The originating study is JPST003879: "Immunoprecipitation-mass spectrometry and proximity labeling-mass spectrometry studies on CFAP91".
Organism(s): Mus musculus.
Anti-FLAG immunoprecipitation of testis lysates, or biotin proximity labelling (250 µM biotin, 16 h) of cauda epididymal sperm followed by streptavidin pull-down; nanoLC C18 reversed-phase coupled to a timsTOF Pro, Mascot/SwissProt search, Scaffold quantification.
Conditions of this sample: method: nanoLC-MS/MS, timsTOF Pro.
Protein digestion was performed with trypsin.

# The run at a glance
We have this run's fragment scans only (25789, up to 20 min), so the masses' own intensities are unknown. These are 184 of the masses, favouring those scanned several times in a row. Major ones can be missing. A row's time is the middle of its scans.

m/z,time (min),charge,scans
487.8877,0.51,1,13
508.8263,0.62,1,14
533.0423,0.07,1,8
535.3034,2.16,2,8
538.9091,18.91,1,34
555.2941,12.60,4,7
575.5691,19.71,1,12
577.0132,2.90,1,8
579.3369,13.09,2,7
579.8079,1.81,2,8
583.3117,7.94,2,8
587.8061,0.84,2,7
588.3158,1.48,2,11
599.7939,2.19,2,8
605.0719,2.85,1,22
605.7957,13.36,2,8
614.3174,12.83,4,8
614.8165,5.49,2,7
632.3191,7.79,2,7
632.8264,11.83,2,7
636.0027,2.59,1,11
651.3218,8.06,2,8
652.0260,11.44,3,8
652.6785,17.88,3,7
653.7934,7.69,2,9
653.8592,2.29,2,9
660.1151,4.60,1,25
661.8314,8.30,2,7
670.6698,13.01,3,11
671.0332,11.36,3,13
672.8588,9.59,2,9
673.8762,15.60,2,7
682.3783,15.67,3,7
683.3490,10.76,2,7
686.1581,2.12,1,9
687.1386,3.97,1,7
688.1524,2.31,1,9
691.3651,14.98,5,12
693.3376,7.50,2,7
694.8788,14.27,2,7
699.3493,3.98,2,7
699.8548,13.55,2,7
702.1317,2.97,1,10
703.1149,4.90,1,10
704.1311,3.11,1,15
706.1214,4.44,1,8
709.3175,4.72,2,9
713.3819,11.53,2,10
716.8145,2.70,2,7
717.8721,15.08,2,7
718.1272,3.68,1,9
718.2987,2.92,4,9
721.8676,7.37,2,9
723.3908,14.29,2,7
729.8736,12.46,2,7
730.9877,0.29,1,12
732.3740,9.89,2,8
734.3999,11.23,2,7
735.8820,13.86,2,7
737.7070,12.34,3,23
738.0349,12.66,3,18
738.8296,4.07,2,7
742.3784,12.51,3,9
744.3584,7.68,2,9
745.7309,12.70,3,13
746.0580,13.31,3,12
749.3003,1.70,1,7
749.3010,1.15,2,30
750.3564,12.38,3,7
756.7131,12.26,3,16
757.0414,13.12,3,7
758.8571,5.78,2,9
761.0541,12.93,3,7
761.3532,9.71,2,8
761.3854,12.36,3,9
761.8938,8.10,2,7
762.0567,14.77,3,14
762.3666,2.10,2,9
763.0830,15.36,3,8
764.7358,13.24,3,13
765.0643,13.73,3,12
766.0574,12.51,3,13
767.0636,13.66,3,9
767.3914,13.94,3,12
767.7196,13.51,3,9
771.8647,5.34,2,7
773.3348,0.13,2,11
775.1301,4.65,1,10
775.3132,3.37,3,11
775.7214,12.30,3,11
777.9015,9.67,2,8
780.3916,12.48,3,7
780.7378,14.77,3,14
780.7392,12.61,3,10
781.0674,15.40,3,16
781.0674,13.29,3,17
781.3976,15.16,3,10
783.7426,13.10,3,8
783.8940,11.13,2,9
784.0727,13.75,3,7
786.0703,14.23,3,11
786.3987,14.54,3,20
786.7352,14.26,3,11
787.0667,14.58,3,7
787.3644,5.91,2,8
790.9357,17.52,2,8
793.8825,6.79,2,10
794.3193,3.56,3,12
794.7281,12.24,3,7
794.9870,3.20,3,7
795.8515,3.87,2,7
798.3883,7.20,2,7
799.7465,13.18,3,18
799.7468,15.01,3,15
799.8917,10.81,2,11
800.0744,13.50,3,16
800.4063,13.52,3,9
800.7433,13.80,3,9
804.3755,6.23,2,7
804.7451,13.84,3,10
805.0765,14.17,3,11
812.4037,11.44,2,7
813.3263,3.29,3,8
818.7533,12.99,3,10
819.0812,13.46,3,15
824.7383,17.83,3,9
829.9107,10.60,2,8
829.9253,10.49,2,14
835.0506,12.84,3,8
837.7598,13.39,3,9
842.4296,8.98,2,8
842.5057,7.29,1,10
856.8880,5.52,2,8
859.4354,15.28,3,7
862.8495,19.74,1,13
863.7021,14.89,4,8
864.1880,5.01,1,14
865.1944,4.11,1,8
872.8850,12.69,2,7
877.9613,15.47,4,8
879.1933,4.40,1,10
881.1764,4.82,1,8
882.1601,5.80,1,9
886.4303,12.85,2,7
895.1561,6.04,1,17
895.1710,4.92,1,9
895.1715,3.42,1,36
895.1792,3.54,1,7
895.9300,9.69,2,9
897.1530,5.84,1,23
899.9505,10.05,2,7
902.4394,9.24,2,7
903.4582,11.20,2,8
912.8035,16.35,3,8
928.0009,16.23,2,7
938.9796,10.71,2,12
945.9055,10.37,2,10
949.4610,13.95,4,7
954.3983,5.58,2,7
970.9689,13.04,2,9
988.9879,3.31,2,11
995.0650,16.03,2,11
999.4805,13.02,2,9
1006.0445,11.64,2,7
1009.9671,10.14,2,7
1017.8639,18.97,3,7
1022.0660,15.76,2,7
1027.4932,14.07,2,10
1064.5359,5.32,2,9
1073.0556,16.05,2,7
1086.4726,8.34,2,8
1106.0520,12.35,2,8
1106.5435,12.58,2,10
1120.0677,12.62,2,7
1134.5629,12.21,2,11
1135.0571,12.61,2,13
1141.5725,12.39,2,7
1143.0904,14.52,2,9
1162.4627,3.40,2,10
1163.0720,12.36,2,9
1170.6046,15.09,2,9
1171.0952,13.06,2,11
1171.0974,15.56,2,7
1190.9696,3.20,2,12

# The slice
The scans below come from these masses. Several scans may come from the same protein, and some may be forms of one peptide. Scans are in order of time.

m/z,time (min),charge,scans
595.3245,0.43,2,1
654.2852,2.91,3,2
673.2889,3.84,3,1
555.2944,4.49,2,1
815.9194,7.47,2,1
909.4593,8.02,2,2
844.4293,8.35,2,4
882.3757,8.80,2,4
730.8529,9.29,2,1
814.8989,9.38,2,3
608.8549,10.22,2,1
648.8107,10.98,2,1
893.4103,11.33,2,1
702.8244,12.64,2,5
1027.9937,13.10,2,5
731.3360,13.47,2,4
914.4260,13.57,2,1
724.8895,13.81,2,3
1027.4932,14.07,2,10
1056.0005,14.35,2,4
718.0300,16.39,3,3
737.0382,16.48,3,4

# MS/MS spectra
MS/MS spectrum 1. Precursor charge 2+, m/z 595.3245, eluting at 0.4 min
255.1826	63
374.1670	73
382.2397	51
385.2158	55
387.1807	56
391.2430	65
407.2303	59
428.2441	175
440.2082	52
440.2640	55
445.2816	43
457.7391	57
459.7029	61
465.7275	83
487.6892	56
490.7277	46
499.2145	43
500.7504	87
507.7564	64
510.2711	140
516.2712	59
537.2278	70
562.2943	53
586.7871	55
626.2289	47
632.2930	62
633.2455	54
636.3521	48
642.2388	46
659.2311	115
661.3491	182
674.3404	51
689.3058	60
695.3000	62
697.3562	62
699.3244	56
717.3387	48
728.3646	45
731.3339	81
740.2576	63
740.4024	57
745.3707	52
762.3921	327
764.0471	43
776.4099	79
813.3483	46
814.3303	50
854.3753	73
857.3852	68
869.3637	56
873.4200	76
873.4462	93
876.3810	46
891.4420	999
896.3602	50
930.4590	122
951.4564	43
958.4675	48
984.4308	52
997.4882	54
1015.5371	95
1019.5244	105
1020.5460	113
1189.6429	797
Peak labels: 445.2816 y4; 661.3491 y6 +SE; 762.3921 y7 +T; 891.4420 y8 +E; 1019.5244 y9 +K; 510.2711 y9^2; 428.2441 b3 +[Carbamidomethyl]-LKE; 745.3707 b6 +TSE; 930.4590 b8 +NA; 465.7275 b8^2; 873.4200 y8-H2O; 1189.6429 p
Possible sequences:
- [Carbamidomethyl]-LKETSENALK [probable]
From: Heat shock 70 kDa protein 4L (Hspa4l, P48722)

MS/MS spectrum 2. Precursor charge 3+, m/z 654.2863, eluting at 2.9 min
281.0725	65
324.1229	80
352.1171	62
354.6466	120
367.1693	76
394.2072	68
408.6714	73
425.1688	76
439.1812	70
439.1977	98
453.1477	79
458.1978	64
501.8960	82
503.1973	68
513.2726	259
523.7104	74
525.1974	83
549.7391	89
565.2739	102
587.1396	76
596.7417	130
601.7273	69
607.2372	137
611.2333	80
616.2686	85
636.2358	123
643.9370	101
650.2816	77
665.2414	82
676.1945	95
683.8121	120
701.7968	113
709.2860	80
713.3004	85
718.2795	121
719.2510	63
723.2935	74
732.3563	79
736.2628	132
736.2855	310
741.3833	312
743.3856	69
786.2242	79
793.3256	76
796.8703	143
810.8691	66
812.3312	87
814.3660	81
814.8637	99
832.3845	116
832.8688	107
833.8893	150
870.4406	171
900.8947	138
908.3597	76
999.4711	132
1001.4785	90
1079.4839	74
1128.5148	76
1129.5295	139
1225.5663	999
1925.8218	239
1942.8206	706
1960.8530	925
Peak labels: 513.2726 y5; 741.3833 y7 +ID; 870.4406 y8 +E; 999.4711 y9 +E; 1128.5148 y10 +E; 1225.5663 y11 +P; 732.3563 y13^2 +HT; 796.8703 y14^2 +E; 832.3845 y15^2 +A; 900.8947 y16^2 +H; 736.2855 b6; 793.3256 b13^2; 718.2795 b6-H2O; 601.7273 b10-H2O^2; 1960.8530 p; 713.3004 internal-PEEEID
Possible sequences:
- C[Carbamidomethyl]HAEHTPEEEIDHTGAK [confident]
From: Heat shock 70 kDa protein 4L (Hspa4l, P48722)

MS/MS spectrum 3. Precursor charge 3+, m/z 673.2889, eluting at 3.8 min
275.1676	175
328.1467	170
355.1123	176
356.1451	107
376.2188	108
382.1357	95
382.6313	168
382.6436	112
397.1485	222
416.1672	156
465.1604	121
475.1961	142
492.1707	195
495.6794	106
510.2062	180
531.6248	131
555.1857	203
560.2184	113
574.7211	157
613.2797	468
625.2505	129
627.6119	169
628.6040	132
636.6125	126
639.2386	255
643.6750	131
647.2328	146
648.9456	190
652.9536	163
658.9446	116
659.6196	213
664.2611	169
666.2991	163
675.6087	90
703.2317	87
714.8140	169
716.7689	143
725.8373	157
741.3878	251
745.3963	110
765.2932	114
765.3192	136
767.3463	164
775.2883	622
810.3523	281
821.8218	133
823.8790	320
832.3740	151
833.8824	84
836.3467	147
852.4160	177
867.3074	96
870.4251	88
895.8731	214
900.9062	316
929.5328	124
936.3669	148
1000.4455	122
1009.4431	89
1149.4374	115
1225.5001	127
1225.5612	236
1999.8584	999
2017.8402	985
Against scan 2, the neutral mass is about 57.01 Da heavier. The peaks in common include scan 2's y7, y8, y11, y15^2 and y16^2. Shifted by that mass, divided by the ion's charge: that scan's b13^2 to 821.8218.
Peak labels: 275.1676 y3 +GAK; 376.2188 y4 +T; 741.3878 y7 +IDH; 870.4251 y8 +E; 1225.5612 y11 +PEE; 613.2797 y11^2; 832.3740 y15^2; 900.9062 y16^2 +H; 355.1123 b2 +[Carbamidomethyl]-C[Carbamidomethyl]H; 555.1857 b4 +AE; 397.1485 b6^2 +HT; 510.2062 b8^2 +PE; 574.7211 b9^2 +E; 639.2386 b10^2 +E; 821.8218 b13^2 +IDH; 936.3669 b16^2 +TGA; 852.4160 y8-H2O; 823.8790 y15-NH3^2; 775.2883 b6-H2O; 2017.8402 p; 328.1467 internal-TPE; 356.1451 internal-PEE
Possible sequences:
- [Carbamidomethyl]-C[Carbamidomethyl]HAEHTPEEEIDHTGAK [likely]
- C[Carbamidomethyl]H[Carbamidomethyl]AEHTPEEEIDHTGAK [unlikely]
Localization is not certain.
From: Heat shock 70 kDa protein 4L (Hspa4l, P48722)

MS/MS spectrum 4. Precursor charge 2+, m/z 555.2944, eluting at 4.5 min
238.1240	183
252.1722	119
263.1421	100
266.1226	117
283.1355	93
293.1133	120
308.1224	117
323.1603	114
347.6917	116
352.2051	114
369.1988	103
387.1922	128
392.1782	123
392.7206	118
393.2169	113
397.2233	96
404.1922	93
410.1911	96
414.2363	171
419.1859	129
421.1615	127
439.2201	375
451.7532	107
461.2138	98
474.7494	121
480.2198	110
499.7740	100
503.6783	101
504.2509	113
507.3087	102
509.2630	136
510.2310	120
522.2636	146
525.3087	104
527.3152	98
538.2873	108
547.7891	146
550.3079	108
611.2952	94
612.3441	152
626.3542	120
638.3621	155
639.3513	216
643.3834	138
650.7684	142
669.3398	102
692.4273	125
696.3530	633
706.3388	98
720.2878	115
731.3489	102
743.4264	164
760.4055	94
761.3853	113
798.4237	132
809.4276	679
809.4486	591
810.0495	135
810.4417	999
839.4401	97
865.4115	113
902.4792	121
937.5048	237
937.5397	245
Peak labels: 439.2201 y3 +YEK; 538.2873 y4 +V; 696.3530 y6 +GT; 809.4486 y7 +L; 937.5397 y8 +K; 414.2363 b3 +[Carbamidomethyl]-DKL
Possible sequences:
- [Carbamidomethyl]-DKLGTVYEK [likely]
- D[Carbamidomethyl]KLGTVYEK [unlikely]
Localization is not certain.
From: Heat shock 70 kDa protein 4L (Hspa4l, P48722)

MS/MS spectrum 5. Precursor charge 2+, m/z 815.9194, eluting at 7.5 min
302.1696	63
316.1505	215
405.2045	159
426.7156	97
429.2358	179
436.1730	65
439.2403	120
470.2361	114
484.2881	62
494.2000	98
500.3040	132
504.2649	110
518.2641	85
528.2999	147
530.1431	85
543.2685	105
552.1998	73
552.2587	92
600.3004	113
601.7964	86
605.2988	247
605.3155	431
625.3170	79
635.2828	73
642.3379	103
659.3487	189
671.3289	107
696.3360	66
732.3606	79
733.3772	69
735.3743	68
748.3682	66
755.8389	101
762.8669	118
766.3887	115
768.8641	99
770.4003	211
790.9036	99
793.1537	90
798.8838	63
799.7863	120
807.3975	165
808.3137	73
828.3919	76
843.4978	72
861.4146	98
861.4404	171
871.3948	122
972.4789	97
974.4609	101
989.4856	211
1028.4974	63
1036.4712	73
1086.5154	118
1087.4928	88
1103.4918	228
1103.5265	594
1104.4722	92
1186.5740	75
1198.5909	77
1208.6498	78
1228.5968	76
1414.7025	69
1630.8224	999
Peak labels: 405.2045 y3 +EEK; 605.3155 y5 +SL; 733.3772 y6 +Q; 861.4404 y7 +Q; 989.4856 y8 +Q; 1103.5265 y9 +N; 601.7964 y10^2 +V; 766.3887 y13^2 +TDL; 316.1505 b3 +VTD; 429.2358 b4 +L; 528.2999 b5 +V; 642.3379 b6 +N; 770.4003 b7 +Q; 972.4789 y8-NH3; 1086.5154 y9-NH3; 543.2685 y9-H2O^2; 625.3170 b6-NH3; 1208.6498 b11-H2O; 807.3975 p-NH3^2; 1630.8224 p; 470.2361 internal-VNQQ
Possible sequences:
- VTDLVNQQQSLEEK [confident]
From: Outer dense fiber protein 2 (Odf2, A3KGV1)

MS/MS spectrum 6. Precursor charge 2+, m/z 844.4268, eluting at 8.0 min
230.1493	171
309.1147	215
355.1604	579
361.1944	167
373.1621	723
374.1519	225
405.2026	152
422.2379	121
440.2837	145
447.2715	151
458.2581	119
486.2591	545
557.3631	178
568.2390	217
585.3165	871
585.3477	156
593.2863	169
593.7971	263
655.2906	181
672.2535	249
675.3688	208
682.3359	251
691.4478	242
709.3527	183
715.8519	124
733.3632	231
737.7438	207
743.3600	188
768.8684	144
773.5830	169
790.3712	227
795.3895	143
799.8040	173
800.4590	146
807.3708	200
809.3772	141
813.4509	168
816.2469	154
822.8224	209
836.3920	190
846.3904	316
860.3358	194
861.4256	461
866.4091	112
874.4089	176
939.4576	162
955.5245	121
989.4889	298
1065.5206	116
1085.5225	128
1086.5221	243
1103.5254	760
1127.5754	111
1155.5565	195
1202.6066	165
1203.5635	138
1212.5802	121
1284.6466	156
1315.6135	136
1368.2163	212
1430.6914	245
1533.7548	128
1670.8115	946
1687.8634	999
Against scan 5, this peptide measures about 57.01 Da heavier. Shared peaks include that scan's y3, y6, y7, y8 and y9. Shifted by that mass: scan 5's b3 to 373.1621, b4 to 486.2591, b5 to 585.3165.
Peak labels: 405.2026 y3 +EEK; 733.3632 y6 +QSL; 861.4256 y7 +Q; 989.4889 y8 +Q; 1103.5254 y9 +N; 1202.6066 y10 +V; 1430.6914 y12 +DL; 715.8519 y12^2; 373.1621 b3 +[Carbamidomethyl]-VTD; 486.2591 b4 +L; 585.3165 b5 +V; 1085.5225 y9-H2O; 1086.5221 y9-NH3; 593.2863 y10-NH3^2; 355.1604 b3-H2O; 682.3359 b6-NH3; 1065.5206 b9-H2O; 230.1493 a2; 458.2581 a4
Possible sequences:
- [Carbamidomethyl]-VTDLVNQQQSLEEK [likely]
From: Outer dense fiber protein 2 (Odf2, A3KGV1), if the peptide is right

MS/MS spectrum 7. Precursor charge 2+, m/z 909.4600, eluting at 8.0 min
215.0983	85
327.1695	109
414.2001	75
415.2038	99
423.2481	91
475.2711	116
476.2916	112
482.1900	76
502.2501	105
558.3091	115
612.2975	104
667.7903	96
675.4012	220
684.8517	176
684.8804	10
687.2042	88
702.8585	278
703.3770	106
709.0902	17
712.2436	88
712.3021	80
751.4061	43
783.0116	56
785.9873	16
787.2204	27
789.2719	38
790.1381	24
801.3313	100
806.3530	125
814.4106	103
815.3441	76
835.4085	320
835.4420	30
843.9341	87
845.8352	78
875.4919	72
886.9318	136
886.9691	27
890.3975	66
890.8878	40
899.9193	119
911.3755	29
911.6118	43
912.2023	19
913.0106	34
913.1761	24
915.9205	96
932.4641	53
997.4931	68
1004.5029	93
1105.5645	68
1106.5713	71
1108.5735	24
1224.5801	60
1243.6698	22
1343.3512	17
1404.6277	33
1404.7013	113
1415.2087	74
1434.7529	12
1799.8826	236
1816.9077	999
Peak labels: 675.4012 y6; 875.4919 y8 +AE; 1105.5645 y10 +TE; 1404.7013 y13 +PTT; 702.8585 y13^2; 414.2001 b4; 612.2975 b6 +PT; 1224.5801 b12-H2O; 1106.5713 y10+i
Possible sequences:
- DIGQPTTTEAEVTTVQK [probable]
From: Acrosomal protein KIAA1210 (Kiaa1210, E9Q0C6)

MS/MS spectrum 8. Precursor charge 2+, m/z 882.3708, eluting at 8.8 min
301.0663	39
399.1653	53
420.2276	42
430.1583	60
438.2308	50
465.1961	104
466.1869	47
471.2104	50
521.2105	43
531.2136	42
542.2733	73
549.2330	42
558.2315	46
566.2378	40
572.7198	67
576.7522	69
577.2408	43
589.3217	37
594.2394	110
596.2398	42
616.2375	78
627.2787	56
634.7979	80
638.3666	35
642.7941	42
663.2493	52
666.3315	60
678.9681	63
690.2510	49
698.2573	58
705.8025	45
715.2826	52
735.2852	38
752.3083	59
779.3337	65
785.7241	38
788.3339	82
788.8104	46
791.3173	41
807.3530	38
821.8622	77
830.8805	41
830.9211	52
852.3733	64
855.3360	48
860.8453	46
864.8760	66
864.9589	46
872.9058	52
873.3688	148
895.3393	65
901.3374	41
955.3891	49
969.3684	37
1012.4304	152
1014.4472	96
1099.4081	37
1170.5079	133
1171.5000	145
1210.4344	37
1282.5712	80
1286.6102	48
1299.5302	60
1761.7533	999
Peak labels: 438.2308 y3 +FSK[Carbamidomethyl]; 1012.4304 y8; 1170.5079 y10 +GT; 788.3339 y13^2 +FEE; 465.1961 b4; 594.2394 b5 +E; 752.3083 b7 +GT; 420.2276 y3-H2O; 576.7522 y10-H2O^2; 577.2408 y10-NH3^2; 779.3337 y13-H2O^2; 791.3173 b8-H2O; 873.3688 p-H2O^2
Possible sequences:
- TSFEEGTGEC[Carbamidomethyl]EVFSK[Carbamidomethyl] [unlikely]
- TSFEEGTGE[Carbamidomethyl]C[Carbamidomethyl]EVFSK [unlikely]
- TSFEEGTGEC[Carbamidomethyl]E[Carbamidomethyl]VFSK [unlikely]
Localization is not certain.
From: Heat shock 70 kDa protein 4L (Hspa4l, P48722), if the peptide is right

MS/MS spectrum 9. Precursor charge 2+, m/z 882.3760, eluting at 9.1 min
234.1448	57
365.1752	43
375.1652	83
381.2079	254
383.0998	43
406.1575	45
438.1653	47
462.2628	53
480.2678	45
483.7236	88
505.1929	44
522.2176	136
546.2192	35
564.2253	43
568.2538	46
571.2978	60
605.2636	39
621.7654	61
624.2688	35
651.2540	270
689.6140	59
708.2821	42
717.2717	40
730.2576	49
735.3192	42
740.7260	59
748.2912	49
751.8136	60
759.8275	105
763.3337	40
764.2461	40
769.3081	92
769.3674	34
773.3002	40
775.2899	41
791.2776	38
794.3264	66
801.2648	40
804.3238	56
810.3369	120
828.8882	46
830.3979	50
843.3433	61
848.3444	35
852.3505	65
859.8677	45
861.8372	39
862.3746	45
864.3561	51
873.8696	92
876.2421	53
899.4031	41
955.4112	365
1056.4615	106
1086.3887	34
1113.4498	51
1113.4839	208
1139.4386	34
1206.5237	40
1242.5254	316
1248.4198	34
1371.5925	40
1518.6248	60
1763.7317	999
Peak labels: 234.1448 y2 +SK; 381.2079 y3 +F; 769.3674 y6 +C[Carbamidomethyl]EV; 955.4112 y8 +GE; 1056.4615 y9 +T; 1113.4839 y10 +G; 1242.5254 y11 +E; 621.7654 y11^2; 1371.5925 y12 +E; 1518.6248 y13 +F; 759.8275 y13^2; 522.2176 b4; 651.2540 b5 +E; 708.2821 b6 +G; 462.2628 y4-H2O; 794.3264 y14-H2O^2; 375.1652 b3-H2O; 848.3444 b8-H2O; 365.1752 a3; 873.8696 p-NH3^2; 1763.7317 p; 406.1575 internal-FEE
Possible sequences:
- [Carbamidomethyl]-TSFEEGTGEC[Carbamidomethyl]EVFSK [likely]
From: Heat shock 70 kDa protein 4L (Hspa4l, P48722), if the peptide is right

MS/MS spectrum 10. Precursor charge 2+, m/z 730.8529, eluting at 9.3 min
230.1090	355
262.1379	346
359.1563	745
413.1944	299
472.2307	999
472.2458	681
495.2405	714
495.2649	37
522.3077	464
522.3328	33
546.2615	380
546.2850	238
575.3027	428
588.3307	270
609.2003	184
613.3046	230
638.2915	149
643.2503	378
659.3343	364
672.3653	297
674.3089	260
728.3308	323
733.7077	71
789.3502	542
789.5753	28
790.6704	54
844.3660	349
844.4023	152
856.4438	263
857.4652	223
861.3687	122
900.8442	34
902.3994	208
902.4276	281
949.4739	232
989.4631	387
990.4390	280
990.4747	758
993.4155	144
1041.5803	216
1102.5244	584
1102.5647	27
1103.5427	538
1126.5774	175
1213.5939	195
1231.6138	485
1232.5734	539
Peak labels: 262.1379 y2 +DK; 546.2615 y4 +FH; 789.3502 y6 +DQ; 902.4276 y7 +L; 989.4631 y8 +S; 495.2405 y8^2; 1102.5647 y9 +L; 1231.6138 y10 +E; 230.1090 b2 +[Carbamidomethyl]-TA; 359.1563 b3 +E; 472.2458 b4 +L; 672.3653 b6 +SL; 1213.5939 y10-H2O; 413.1944 internal-QFH
Possible sequences:
- [Carbamidomethyl]-TAELSLDQFHDK [likely]
From: Calnexin (Canx, P35564), if the peptide is right

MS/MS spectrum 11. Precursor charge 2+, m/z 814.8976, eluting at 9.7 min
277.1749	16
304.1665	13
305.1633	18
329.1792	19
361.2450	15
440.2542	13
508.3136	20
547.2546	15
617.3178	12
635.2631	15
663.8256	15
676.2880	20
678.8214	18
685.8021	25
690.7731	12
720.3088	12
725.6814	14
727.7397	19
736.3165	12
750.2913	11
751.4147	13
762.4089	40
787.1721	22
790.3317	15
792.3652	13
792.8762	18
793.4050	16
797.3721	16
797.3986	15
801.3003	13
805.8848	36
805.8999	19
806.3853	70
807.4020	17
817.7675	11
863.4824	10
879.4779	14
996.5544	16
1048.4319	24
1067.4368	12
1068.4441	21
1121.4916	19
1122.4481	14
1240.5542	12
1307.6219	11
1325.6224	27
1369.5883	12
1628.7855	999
Peak labels: 361.2450 y3 +TLK; 508.3136 y4 +F; 440.2542 y7^2 +RNT; 1325.6224 y11; 304.1665 b2 +[Carbamidomethyl]-FV; 635.2631 b5 +SED; 750.2913 b6 +D; 1121.4916 b9 +RNT; 1369.5883 b11 +FT; 1307.6219 y11-H2O; 676.2880 b11-H2O^2; 805.8999 p-H2O^2; 806.3853 p-NH3^2; 1628.7855 p
Possible sequences:
- [Carbamidomethyl]-FVSEDDRNTFTLK [possible]
From: Heat shock 70 kDa protein 4 (Hspa4, Q61316), if the peptide is right

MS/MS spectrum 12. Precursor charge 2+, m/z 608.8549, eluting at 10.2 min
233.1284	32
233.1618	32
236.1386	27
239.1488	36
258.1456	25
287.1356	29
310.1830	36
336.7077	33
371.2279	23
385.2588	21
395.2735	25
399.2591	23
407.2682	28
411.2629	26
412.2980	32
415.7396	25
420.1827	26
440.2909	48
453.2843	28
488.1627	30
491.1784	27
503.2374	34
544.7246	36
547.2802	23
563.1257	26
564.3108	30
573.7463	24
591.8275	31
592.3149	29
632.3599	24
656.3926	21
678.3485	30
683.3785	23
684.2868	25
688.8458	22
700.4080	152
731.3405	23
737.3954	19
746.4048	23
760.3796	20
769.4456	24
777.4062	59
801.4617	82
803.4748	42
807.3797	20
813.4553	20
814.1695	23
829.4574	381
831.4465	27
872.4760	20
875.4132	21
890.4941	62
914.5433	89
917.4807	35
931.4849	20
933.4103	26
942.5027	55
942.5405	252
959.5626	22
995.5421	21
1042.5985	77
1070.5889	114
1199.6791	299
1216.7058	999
Peak labels: 777.4062 y6; 890.4941 y7 +L; 440.2909 b3 +[Carbamidomethyl]-IRL; 700.4080 b5 +PY; 829.4574 b6 +E; 942.5405 b7 +L; 1070.5889 b8 +Q; 258.1456 y2-NH3; 371.2279 y3-NH3; 760.3796 y6-NH3; 872.4760 y7-H2O; 310.1830 b2-NH3; 683.3785 b5-NH3; 412.2980 a3; 914.5433 a7; 1042.5985 a8
Possible sequences:
- [Carbamidomethyl]-IRLPYELQK [likely]
From: Heat shock 70 kDa protein 4L (Hspa4l, P48722), if the peptide is right

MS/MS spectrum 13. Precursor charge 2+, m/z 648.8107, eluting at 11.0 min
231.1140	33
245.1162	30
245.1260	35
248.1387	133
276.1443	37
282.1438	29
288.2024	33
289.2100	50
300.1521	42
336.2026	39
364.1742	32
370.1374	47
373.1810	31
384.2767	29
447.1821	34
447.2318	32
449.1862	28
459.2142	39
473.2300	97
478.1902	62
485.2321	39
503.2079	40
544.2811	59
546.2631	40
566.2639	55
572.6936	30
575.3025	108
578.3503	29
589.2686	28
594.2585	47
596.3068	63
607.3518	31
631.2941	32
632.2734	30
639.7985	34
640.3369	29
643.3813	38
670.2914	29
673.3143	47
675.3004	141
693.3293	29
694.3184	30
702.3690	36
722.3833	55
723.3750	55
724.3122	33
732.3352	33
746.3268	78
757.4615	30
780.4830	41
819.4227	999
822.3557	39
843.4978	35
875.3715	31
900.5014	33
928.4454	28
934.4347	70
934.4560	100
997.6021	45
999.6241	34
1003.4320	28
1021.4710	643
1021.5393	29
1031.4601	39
Peak labels: 575.3025 y5; 722.3833 y6 +F; 819.4227 y7 +P; 934.4560 y8 +D; 478.1902 b4; 1021.4710 b9; 459.2142 y4-NH3; 1003.4320 b9-H2O; 248.1387 a2; 639.7985 p-H2O^2; 544.2811 internal-PFVEA
Possible sequences:
- [Carbamidomethyl]-AFSDPFVEAEK [possible]
From: Heat shock 70 kDa protein 4 (Hspa4, Q61316), if the peptide is right

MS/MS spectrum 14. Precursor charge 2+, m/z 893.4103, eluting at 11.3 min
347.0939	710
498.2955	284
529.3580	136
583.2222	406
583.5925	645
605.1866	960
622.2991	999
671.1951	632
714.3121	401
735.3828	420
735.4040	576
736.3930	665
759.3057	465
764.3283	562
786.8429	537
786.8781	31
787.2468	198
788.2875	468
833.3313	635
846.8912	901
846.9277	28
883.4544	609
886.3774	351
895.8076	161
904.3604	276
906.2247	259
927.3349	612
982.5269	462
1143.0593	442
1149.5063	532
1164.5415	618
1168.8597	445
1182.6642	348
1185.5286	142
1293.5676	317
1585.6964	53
Peak labels: 622.2991 y6; 735.3828 y7 +I; 605.1866 b5; 904.3604 b8 +TVV; 1164.5415 b10 +FI; 1293.5676 b11 +E; 886.3774 b8-H2O
Possible sequences:
- EGC[Carbamidomethyl]EETVVFIETGTSK [probable]
From: Ly6/PLAUR domain-containing protein 4 (Lypd4, Q8BVP6)

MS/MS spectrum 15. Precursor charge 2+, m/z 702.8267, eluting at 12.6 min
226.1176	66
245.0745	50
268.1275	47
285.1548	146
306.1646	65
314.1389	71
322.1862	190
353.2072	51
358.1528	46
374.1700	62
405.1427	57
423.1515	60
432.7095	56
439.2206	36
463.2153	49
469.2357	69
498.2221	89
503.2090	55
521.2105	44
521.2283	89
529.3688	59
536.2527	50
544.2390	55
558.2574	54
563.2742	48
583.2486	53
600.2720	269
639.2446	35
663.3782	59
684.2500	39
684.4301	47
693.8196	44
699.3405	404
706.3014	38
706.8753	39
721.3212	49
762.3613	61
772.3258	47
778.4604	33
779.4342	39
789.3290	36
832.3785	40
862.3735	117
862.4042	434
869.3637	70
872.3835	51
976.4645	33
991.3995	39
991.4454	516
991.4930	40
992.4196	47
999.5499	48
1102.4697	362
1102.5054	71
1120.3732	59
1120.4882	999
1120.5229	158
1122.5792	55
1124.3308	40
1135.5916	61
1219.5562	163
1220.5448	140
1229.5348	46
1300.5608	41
Peak labels: 322.1862 y2 +FR; 600.2720 y4 +YD; 699.3405 y5 +V; 862.4042 y6 +Y; 991.4454 y7 +E; 1120.4882 y8 +E; 1219.5562 y9 +V; 285.1548 b3 +NAV; 706.3014 b6 +EEY; 583.2486 y4-NH3; 1102.4697 y8-H2O; 268.1275 b3-NH3; 693.8196 p-H2O^2
Possible sequences:
- NAVEEYVYDFR [confident]
From: Heat shock 70 kDa protein 4L (Hspa4l, P48722)

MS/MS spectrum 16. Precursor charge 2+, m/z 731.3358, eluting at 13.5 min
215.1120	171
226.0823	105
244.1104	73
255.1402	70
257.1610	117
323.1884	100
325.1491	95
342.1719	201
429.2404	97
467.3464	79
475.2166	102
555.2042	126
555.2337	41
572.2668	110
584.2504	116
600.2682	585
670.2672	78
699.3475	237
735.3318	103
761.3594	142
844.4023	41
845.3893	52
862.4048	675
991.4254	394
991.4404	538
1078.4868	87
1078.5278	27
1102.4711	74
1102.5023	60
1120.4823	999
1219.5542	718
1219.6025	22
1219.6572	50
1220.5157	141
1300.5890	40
Against scan 15, the neutral mass is about 57.02 Da heavier. The peaks in common include that scan's y5, y7, y8 and y9. Moved by the same mass: that scan's b3 to 342.1719.
Peak labels: 699.3475 y5; 991.4404 y7 +EY; 1120.4823 y8 +E; 1219.5542 y9 +V; 342.1719 b3 +[Carbamidomethyl]-NAV; 600.2682 b5 +EE; 862.4048 b7 +YV; 844.4023 y6-H2O; 845.3893 y6-NH3; 1102.4711 y8-H2O; 226.0823 b2-NH3; 325.1491 b3-NH3; 215.1120 a2; 572.2668 a5
Possible sequences:
- [Carbamidomethyl]-NAVEEYVYDFR [possible]
From: Heat shock 70 kDa protein 4L (Hspa4l, P48722), if the peptide is right

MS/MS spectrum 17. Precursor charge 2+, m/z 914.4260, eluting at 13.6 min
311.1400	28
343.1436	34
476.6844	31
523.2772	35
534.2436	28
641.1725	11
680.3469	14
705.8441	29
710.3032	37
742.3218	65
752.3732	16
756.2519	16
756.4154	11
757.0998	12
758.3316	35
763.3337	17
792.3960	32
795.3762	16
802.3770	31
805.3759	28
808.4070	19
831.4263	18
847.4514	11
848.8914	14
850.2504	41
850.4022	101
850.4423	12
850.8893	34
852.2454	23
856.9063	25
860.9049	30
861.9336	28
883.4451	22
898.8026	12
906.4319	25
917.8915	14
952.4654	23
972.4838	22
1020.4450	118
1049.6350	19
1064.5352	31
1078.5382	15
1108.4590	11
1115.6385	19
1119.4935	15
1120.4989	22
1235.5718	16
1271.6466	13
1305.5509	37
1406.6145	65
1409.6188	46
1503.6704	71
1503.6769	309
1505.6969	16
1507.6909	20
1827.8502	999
Peak labels: 710.3032 y6; 1020.4450 y8 +YF; 1119.4935 y9 +V; 1305.5509 y11 +GE; 1406.6145 y12 +T; 1503.6769 y13 +P; 850.4022 y15^2 +PV; 523.2772 b5; 808.4070 b8 +GEV
Possible sequences:
- [Carbamidomethyl]-APVPTGEVYFADSFDR [possible]
From: Calnexin (Canx, P35564), if the peptide is right

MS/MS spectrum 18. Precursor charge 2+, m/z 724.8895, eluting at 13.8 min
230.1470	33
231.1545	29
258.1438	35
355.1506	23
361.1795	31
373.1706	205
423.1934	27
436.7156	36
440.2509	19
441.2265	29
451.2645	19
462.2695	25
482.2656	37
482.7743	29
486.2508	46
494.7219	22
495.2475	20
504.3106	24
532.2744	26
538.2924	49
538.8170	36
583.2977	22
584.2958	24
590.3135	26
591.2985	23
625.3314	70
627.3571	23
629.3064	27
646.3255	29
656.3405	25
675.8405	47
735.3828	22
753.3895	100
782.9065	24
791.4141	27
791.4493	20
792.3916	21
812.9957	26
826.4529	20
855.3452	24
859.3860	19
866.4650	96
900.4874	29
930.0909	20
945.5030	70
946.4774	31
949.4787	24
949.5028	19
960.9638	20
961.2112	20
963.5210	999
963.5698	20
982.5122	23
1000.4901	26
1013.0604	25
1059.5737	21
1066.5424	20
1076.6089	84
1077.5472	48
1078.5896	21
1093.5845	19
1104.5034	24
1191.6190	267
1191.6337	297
Peak labels: 451.2645 y3 +LYR; 538.2924 y4 +S; 625.3314 y5 +S; 753.3895 y6 +Q; 866.4650 y7 +I; 963.5210 y8 +P; 482.2656 y8^2; 1076.6089 y9 +L; 538.8170 y9^2; 1191.6337 y10 +D; 258.1438 b2 +[Carbamidomethyl]-SI; 373.1706 b3 +D; 486.2508 b4 +L; 583.2977 b5 +P; 735.3828 y6-H2O; 945.5030 y8-H2O; 1059.5737 y9-NH3; 1093.5845 b10-H2O; 230.1470 a2
Possible sequences:
- [Carbamidomethyl]-SIDLPIQSSLYR [likely]
From: Heat shock 70 kDa protein 4L (Hspa4l, P48722), if the peptide is right

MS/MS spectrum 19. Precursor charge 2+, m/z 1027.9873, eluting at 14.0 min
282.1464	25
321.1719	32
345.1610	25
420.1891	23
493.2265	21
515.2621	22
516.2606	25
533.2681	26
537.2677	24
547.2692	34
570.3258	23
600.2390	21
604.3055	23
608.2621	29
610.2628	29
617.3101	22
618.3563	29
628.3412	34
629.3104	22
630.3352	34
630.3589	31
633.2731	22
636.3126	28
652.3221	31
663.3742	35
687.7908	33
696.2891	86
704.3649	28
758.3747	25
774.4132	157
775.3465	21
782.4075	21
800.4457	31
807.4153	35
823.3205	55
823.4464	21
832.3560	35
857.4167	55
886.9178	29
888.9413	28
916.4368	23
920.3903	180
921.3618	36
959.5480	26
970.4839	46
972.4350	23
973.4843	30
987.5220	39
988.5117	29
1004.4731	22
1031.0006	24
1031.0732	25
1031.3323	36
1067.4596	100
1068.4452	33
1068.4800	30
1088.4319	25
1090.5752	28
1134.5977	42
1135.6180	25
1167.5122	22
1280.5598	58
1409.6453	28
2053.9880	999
Peak labels: 321.1719 y3 +SSK; 493.2265 y5 +GD; 608.2621 y6 +D; 920.3903 y9 +PQS; 1067.4596 y10 +F; 1280.5598 y12 +NV; 533.2681 b5; 774.4132 b7 +IQ; 987.5220 b9 +NV; 1134.5977 b10 +F; 515.2621 b5-H2O; 628.3412 b6-H2O; 970.4839 b9-NH3; 420.1891 internal-GNFT; 516.2606 b5-H2O+i
Possible sequences:
- IGNFTIQNVFPQSDGDSSK at M+1 [probable]
From: Heat shock 70 kDa protein 4L (Hspa4l, P48722)

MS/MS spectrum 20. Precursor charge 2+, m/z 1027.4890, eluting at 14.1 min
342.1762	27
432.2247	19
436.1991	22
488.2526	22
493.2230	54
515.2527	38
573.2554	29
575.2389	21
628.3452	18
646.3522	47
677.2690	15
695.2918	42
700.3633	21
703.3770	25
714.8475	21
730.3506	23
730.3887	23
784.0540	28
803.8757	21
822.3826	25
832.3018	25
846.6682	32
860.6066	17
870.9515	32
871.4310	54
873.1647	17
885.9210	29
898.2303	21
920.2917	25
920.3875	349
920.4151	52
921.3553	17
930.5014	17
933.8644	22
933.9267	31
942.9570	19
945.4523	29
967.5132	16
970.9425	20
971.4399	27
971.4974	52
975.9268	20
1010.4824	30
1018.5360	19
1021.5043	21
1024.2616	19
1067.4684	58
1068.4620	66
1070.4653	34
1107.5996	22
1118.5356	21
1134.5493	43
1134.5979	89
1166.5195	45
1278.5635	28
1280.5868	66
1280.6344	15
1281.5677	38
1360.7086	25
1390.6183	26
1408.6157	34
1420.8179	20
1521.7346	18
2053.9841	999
Peak labels: 436.1991 y4; 493.2230 y5 +G; 695.2918 y7 +SD; 920.3875 y9 +PQ; 1067.4684 y10 +F; 1166.5195 y11 +V; 1280.5868 y12 +N; 1408.6157 y13 +Q; 1521.7346 y14 +I; 970.9425 y18^2; 432.2247 b4; 646.3522 b6 +TI; 1134.5979 b10; 677.2690 y7-H2O; 1390.6183 y13-H2O; 933.9267 y17-NH3^2; 515.2527 b5-H2O; 628.3452 b6-H2O; 871.4310 b8-NH3; 2053.9841 p; 342.1762 internal-QNV; 971.4399 y18^2+i
Possible sequences:
- IGNFTIQNVFPQSDGDSSK [confident]
From: Heat shock 70 kDa protein 4L (Hspa4l, P48722)

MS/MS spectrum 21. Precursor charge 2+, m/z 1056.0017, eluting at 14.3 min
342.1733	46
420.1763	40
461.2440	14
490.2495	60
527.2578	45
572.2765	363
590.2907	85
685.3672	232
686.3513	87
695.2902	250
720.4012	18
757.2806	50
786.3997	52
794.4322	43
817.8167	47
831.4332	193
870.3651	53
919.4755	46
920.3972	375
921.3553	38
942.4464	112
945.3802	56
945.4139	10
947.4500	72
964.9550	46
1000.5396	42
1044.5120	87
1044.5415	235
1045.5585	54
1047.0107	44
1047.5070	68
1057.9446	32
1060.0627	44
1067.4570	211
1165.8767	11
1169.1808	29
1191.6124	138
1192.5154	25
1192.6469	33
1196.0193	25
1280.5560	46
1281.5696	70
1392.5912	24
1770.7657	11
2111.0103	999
Peak labels: 695.2902 y7; 920.3972 y9 +PQ; 1067.4570 y10 +F; 1280.5560 y12 +NV; 942.4464 y17^2; 342.1733 b3 +[Carbamidomethyl]-IGN; 590.2907 b5 +FT; 831.4332 b7 +IQ; 1044.5415 b9 +NV; 1191.6124 b10 +F; 572.2765 b5-H2O; 685.3672 b6-H2O; 686.3513 b6-NH3; 1047.0107 p-H2O^2; 1047.5070 p-NH3^2; 1281.5696 y12+i
Possible sequences:
- [Carbamidomethyl]-IGNFTIQNVFPQSDGDSSK [possible]
From: Heat shock 70 kDa protein 4L (Hspa4l, P48722), if the peptide is right

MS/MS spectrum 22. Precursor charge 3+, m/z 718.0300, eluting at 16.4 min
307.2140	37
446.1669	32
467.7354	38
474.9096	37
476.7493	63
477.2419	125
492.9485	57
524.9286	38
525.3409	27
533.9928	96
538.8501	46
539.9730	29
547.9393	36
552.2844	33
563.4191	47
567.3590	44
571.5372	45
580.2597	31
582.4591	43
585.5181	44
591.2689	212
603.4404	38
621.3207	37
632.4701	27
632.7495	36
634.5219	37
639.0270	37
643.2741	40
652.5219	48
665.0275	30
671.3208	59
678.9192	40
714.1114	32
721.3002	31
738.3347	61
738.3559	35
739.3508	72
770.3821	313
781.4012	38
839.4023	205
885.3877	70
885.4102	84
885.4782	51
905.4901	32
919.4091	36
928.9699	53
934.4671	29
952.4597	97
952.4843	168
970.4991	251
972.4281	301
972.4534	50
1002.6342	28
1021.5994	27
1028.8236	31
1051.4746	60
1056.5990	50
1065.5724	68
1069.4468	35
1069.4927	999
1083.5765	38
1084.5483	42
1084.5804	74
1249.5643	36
Peak labels: 591.2689 y5; 738.3347 y6 +F; 885.4102 y7 +F; 972.4534 y8 +S; 1069.4927 y9 +P; 671.3208 b6; 770.3821 b7 +V; 970.4991 b9 +IS; 1083.5765 b10 +I; 781.4012 b14^2; 1051.4746 y9-H2O; 307.2140 b3-H2O; 952.4843 b9-H2O; 476.7493 b9-H2O^2; 477.2419 b9-NH3^2; 1065.5724 b10-H2O; 446.1669 internal-VADC[Carbamidomethyl]
Possible sequences:
- KPVADC[Carbamidomethyl]VISIPSFFTDAER [probable]
From: Heat shock 70 kDa protein 4L (Hspa4l, P48722)

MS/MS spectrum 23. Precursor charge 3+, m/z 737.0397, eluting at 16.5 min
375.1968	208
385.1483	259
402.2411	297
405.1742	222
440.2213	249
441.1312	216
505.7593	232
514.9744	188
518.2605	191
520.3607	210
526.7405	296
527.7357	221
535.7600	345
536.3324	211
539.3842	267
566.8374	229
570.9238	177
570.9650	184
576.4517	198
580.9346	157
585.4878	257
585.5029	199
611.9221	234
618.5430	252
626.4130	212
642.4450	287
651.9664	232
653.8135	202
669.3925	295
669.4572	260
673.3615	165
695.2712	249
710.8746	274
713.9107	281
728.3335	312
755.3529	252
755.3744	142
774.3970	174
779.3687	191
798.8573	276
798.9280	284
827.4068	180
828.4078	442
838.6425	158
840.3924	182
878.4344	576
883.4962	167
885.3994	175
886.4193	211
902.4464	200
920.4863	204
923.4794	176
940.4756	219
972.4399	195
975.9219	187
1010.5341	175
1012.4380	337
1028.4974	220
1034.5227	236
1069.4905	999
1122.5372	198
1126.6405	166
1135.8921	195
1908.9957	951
Peak labels: 375.1968 y3 +AER; 885.3994 y7; 972.4399 y8 +S; 1069.4905 y9 +P; 728.3335 b6; 827.4068 b7 +V; 940.4756 b8 +I; 526.7405 y9-NH3^2; 923.4794 b8-NH3; 505.7593 b9-NH3^2
Possible sequences:
- [Carbamidomethyl]-KPVADC[Carbamidomethyl]VISIPSFFTDAER [unlikely]
- KPVAD[Carbamidomethyl]C[Carbamidomethyl]VISIPSFFTDAER [unlikely]
Localization is not certain.
From: Heat shock 70 kDa protein 4L (Hspa4l, P48722), if the peptide is right

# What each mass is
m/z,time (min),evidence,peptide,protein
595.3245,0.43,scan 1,[Carbamidomethyl]-LKETSENALK,Hspa4l
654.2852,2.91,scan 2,C[Carbamidomethyl]HAEHTPEEEIDHTGAK,Hspa4l
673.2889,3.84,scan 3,[Carbamidomethyl]-C[Carbamidomethyl]HAEHTPEEEIDHTGAK (site uncertain),Hspa4l
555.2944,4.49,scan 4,[Carbamidomethyl]-DKLGTVYEK (site uncertain),Hspa4l
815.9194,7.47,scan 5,VTDLVNQQQSLEEK,Odf2
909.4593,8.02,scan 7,DIGQPTTTEAEVTTVQK,Kiaa1210
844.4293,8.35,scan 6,[Carbamidomethyl]-VTDLVNQQQSLEEK (uncertain),"Odf2, if the peptide is right"
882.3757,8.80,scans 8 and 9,[Carbamidomethyl]-TSFEEGTGEC[Carbamidomethyl]EVFSK (uncertain),"Hspa4l, if the peptide is right"
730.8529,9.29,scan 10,[Carbamidomethyl]-TAELSLDQFHDK (uncertain),"Canx, if the peptide is right"
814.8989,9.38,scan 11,[Carbamidomethyl]-FVSEDDRNTFTLK (only a guess),"Hspa4, if the peptide is right"
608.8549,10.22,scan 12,[Carbamidomethyl]-IRLPYELQK (uncertain),"Hspa4l, if the peptide is right"
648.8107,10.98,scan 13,[Carbamidomethyl]-AFSDPFVEAEK (uncertain),"Hspa4, if the peptide is right"
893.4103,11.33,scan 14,EGC[Carbamidomethyl]EETVVFIETGTSK,Lypd4
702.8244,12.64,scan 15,NAVEEYVYDFR,Hspa4l
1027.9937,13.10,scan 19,IGNFTIQNVFPQSDGDSSK at M+1,Hspa4l
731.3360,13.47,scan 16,[Carbamidomethyl]-NAVEEYVYDFR (uncertain),"Hspa4l, if the peptide is right"
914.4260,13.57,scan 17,[Carbamidomethyl]-APVPTGEVYFADSFDR (only a guess),"Canx, if the peptide is right"
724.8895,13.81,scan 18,[Carbamidomethyl]-SIDLPIQSSLYR (uncertain),"Hspa4l, if the peptide is right"
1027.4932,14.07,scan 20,IGNFTIQNVFPQSDGDSSK,Hspa4l
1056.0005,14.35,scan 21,[Carbamidomethyl]-IGNFTIQNVFPQSDGDSSK (only a guess),"Hspa4l, if the peptide is right"
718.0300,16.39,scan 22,KPVADC[Carbamidomethyl]VISIPSFFTDAER,Hspa4l
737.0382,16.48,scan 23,[Carbamidomethyl]-KPVADC[Carbamidomethyl]VISIPSFFTDAER (only a guess),"Hspa4l, if the peptide is right"

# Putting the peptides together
- Scans 1, 2, 3, 4, 15, 19, 20 and 22: 6 peptides of Heat shock 70 kDa protein 4L (Hspa4l, P48722). These scans cover residues 125-153, 459-477, 540-556 and 622-641 of its 838 residues. Scans 8, 9, 12, 16, 18, 21 and 23 may belong here too.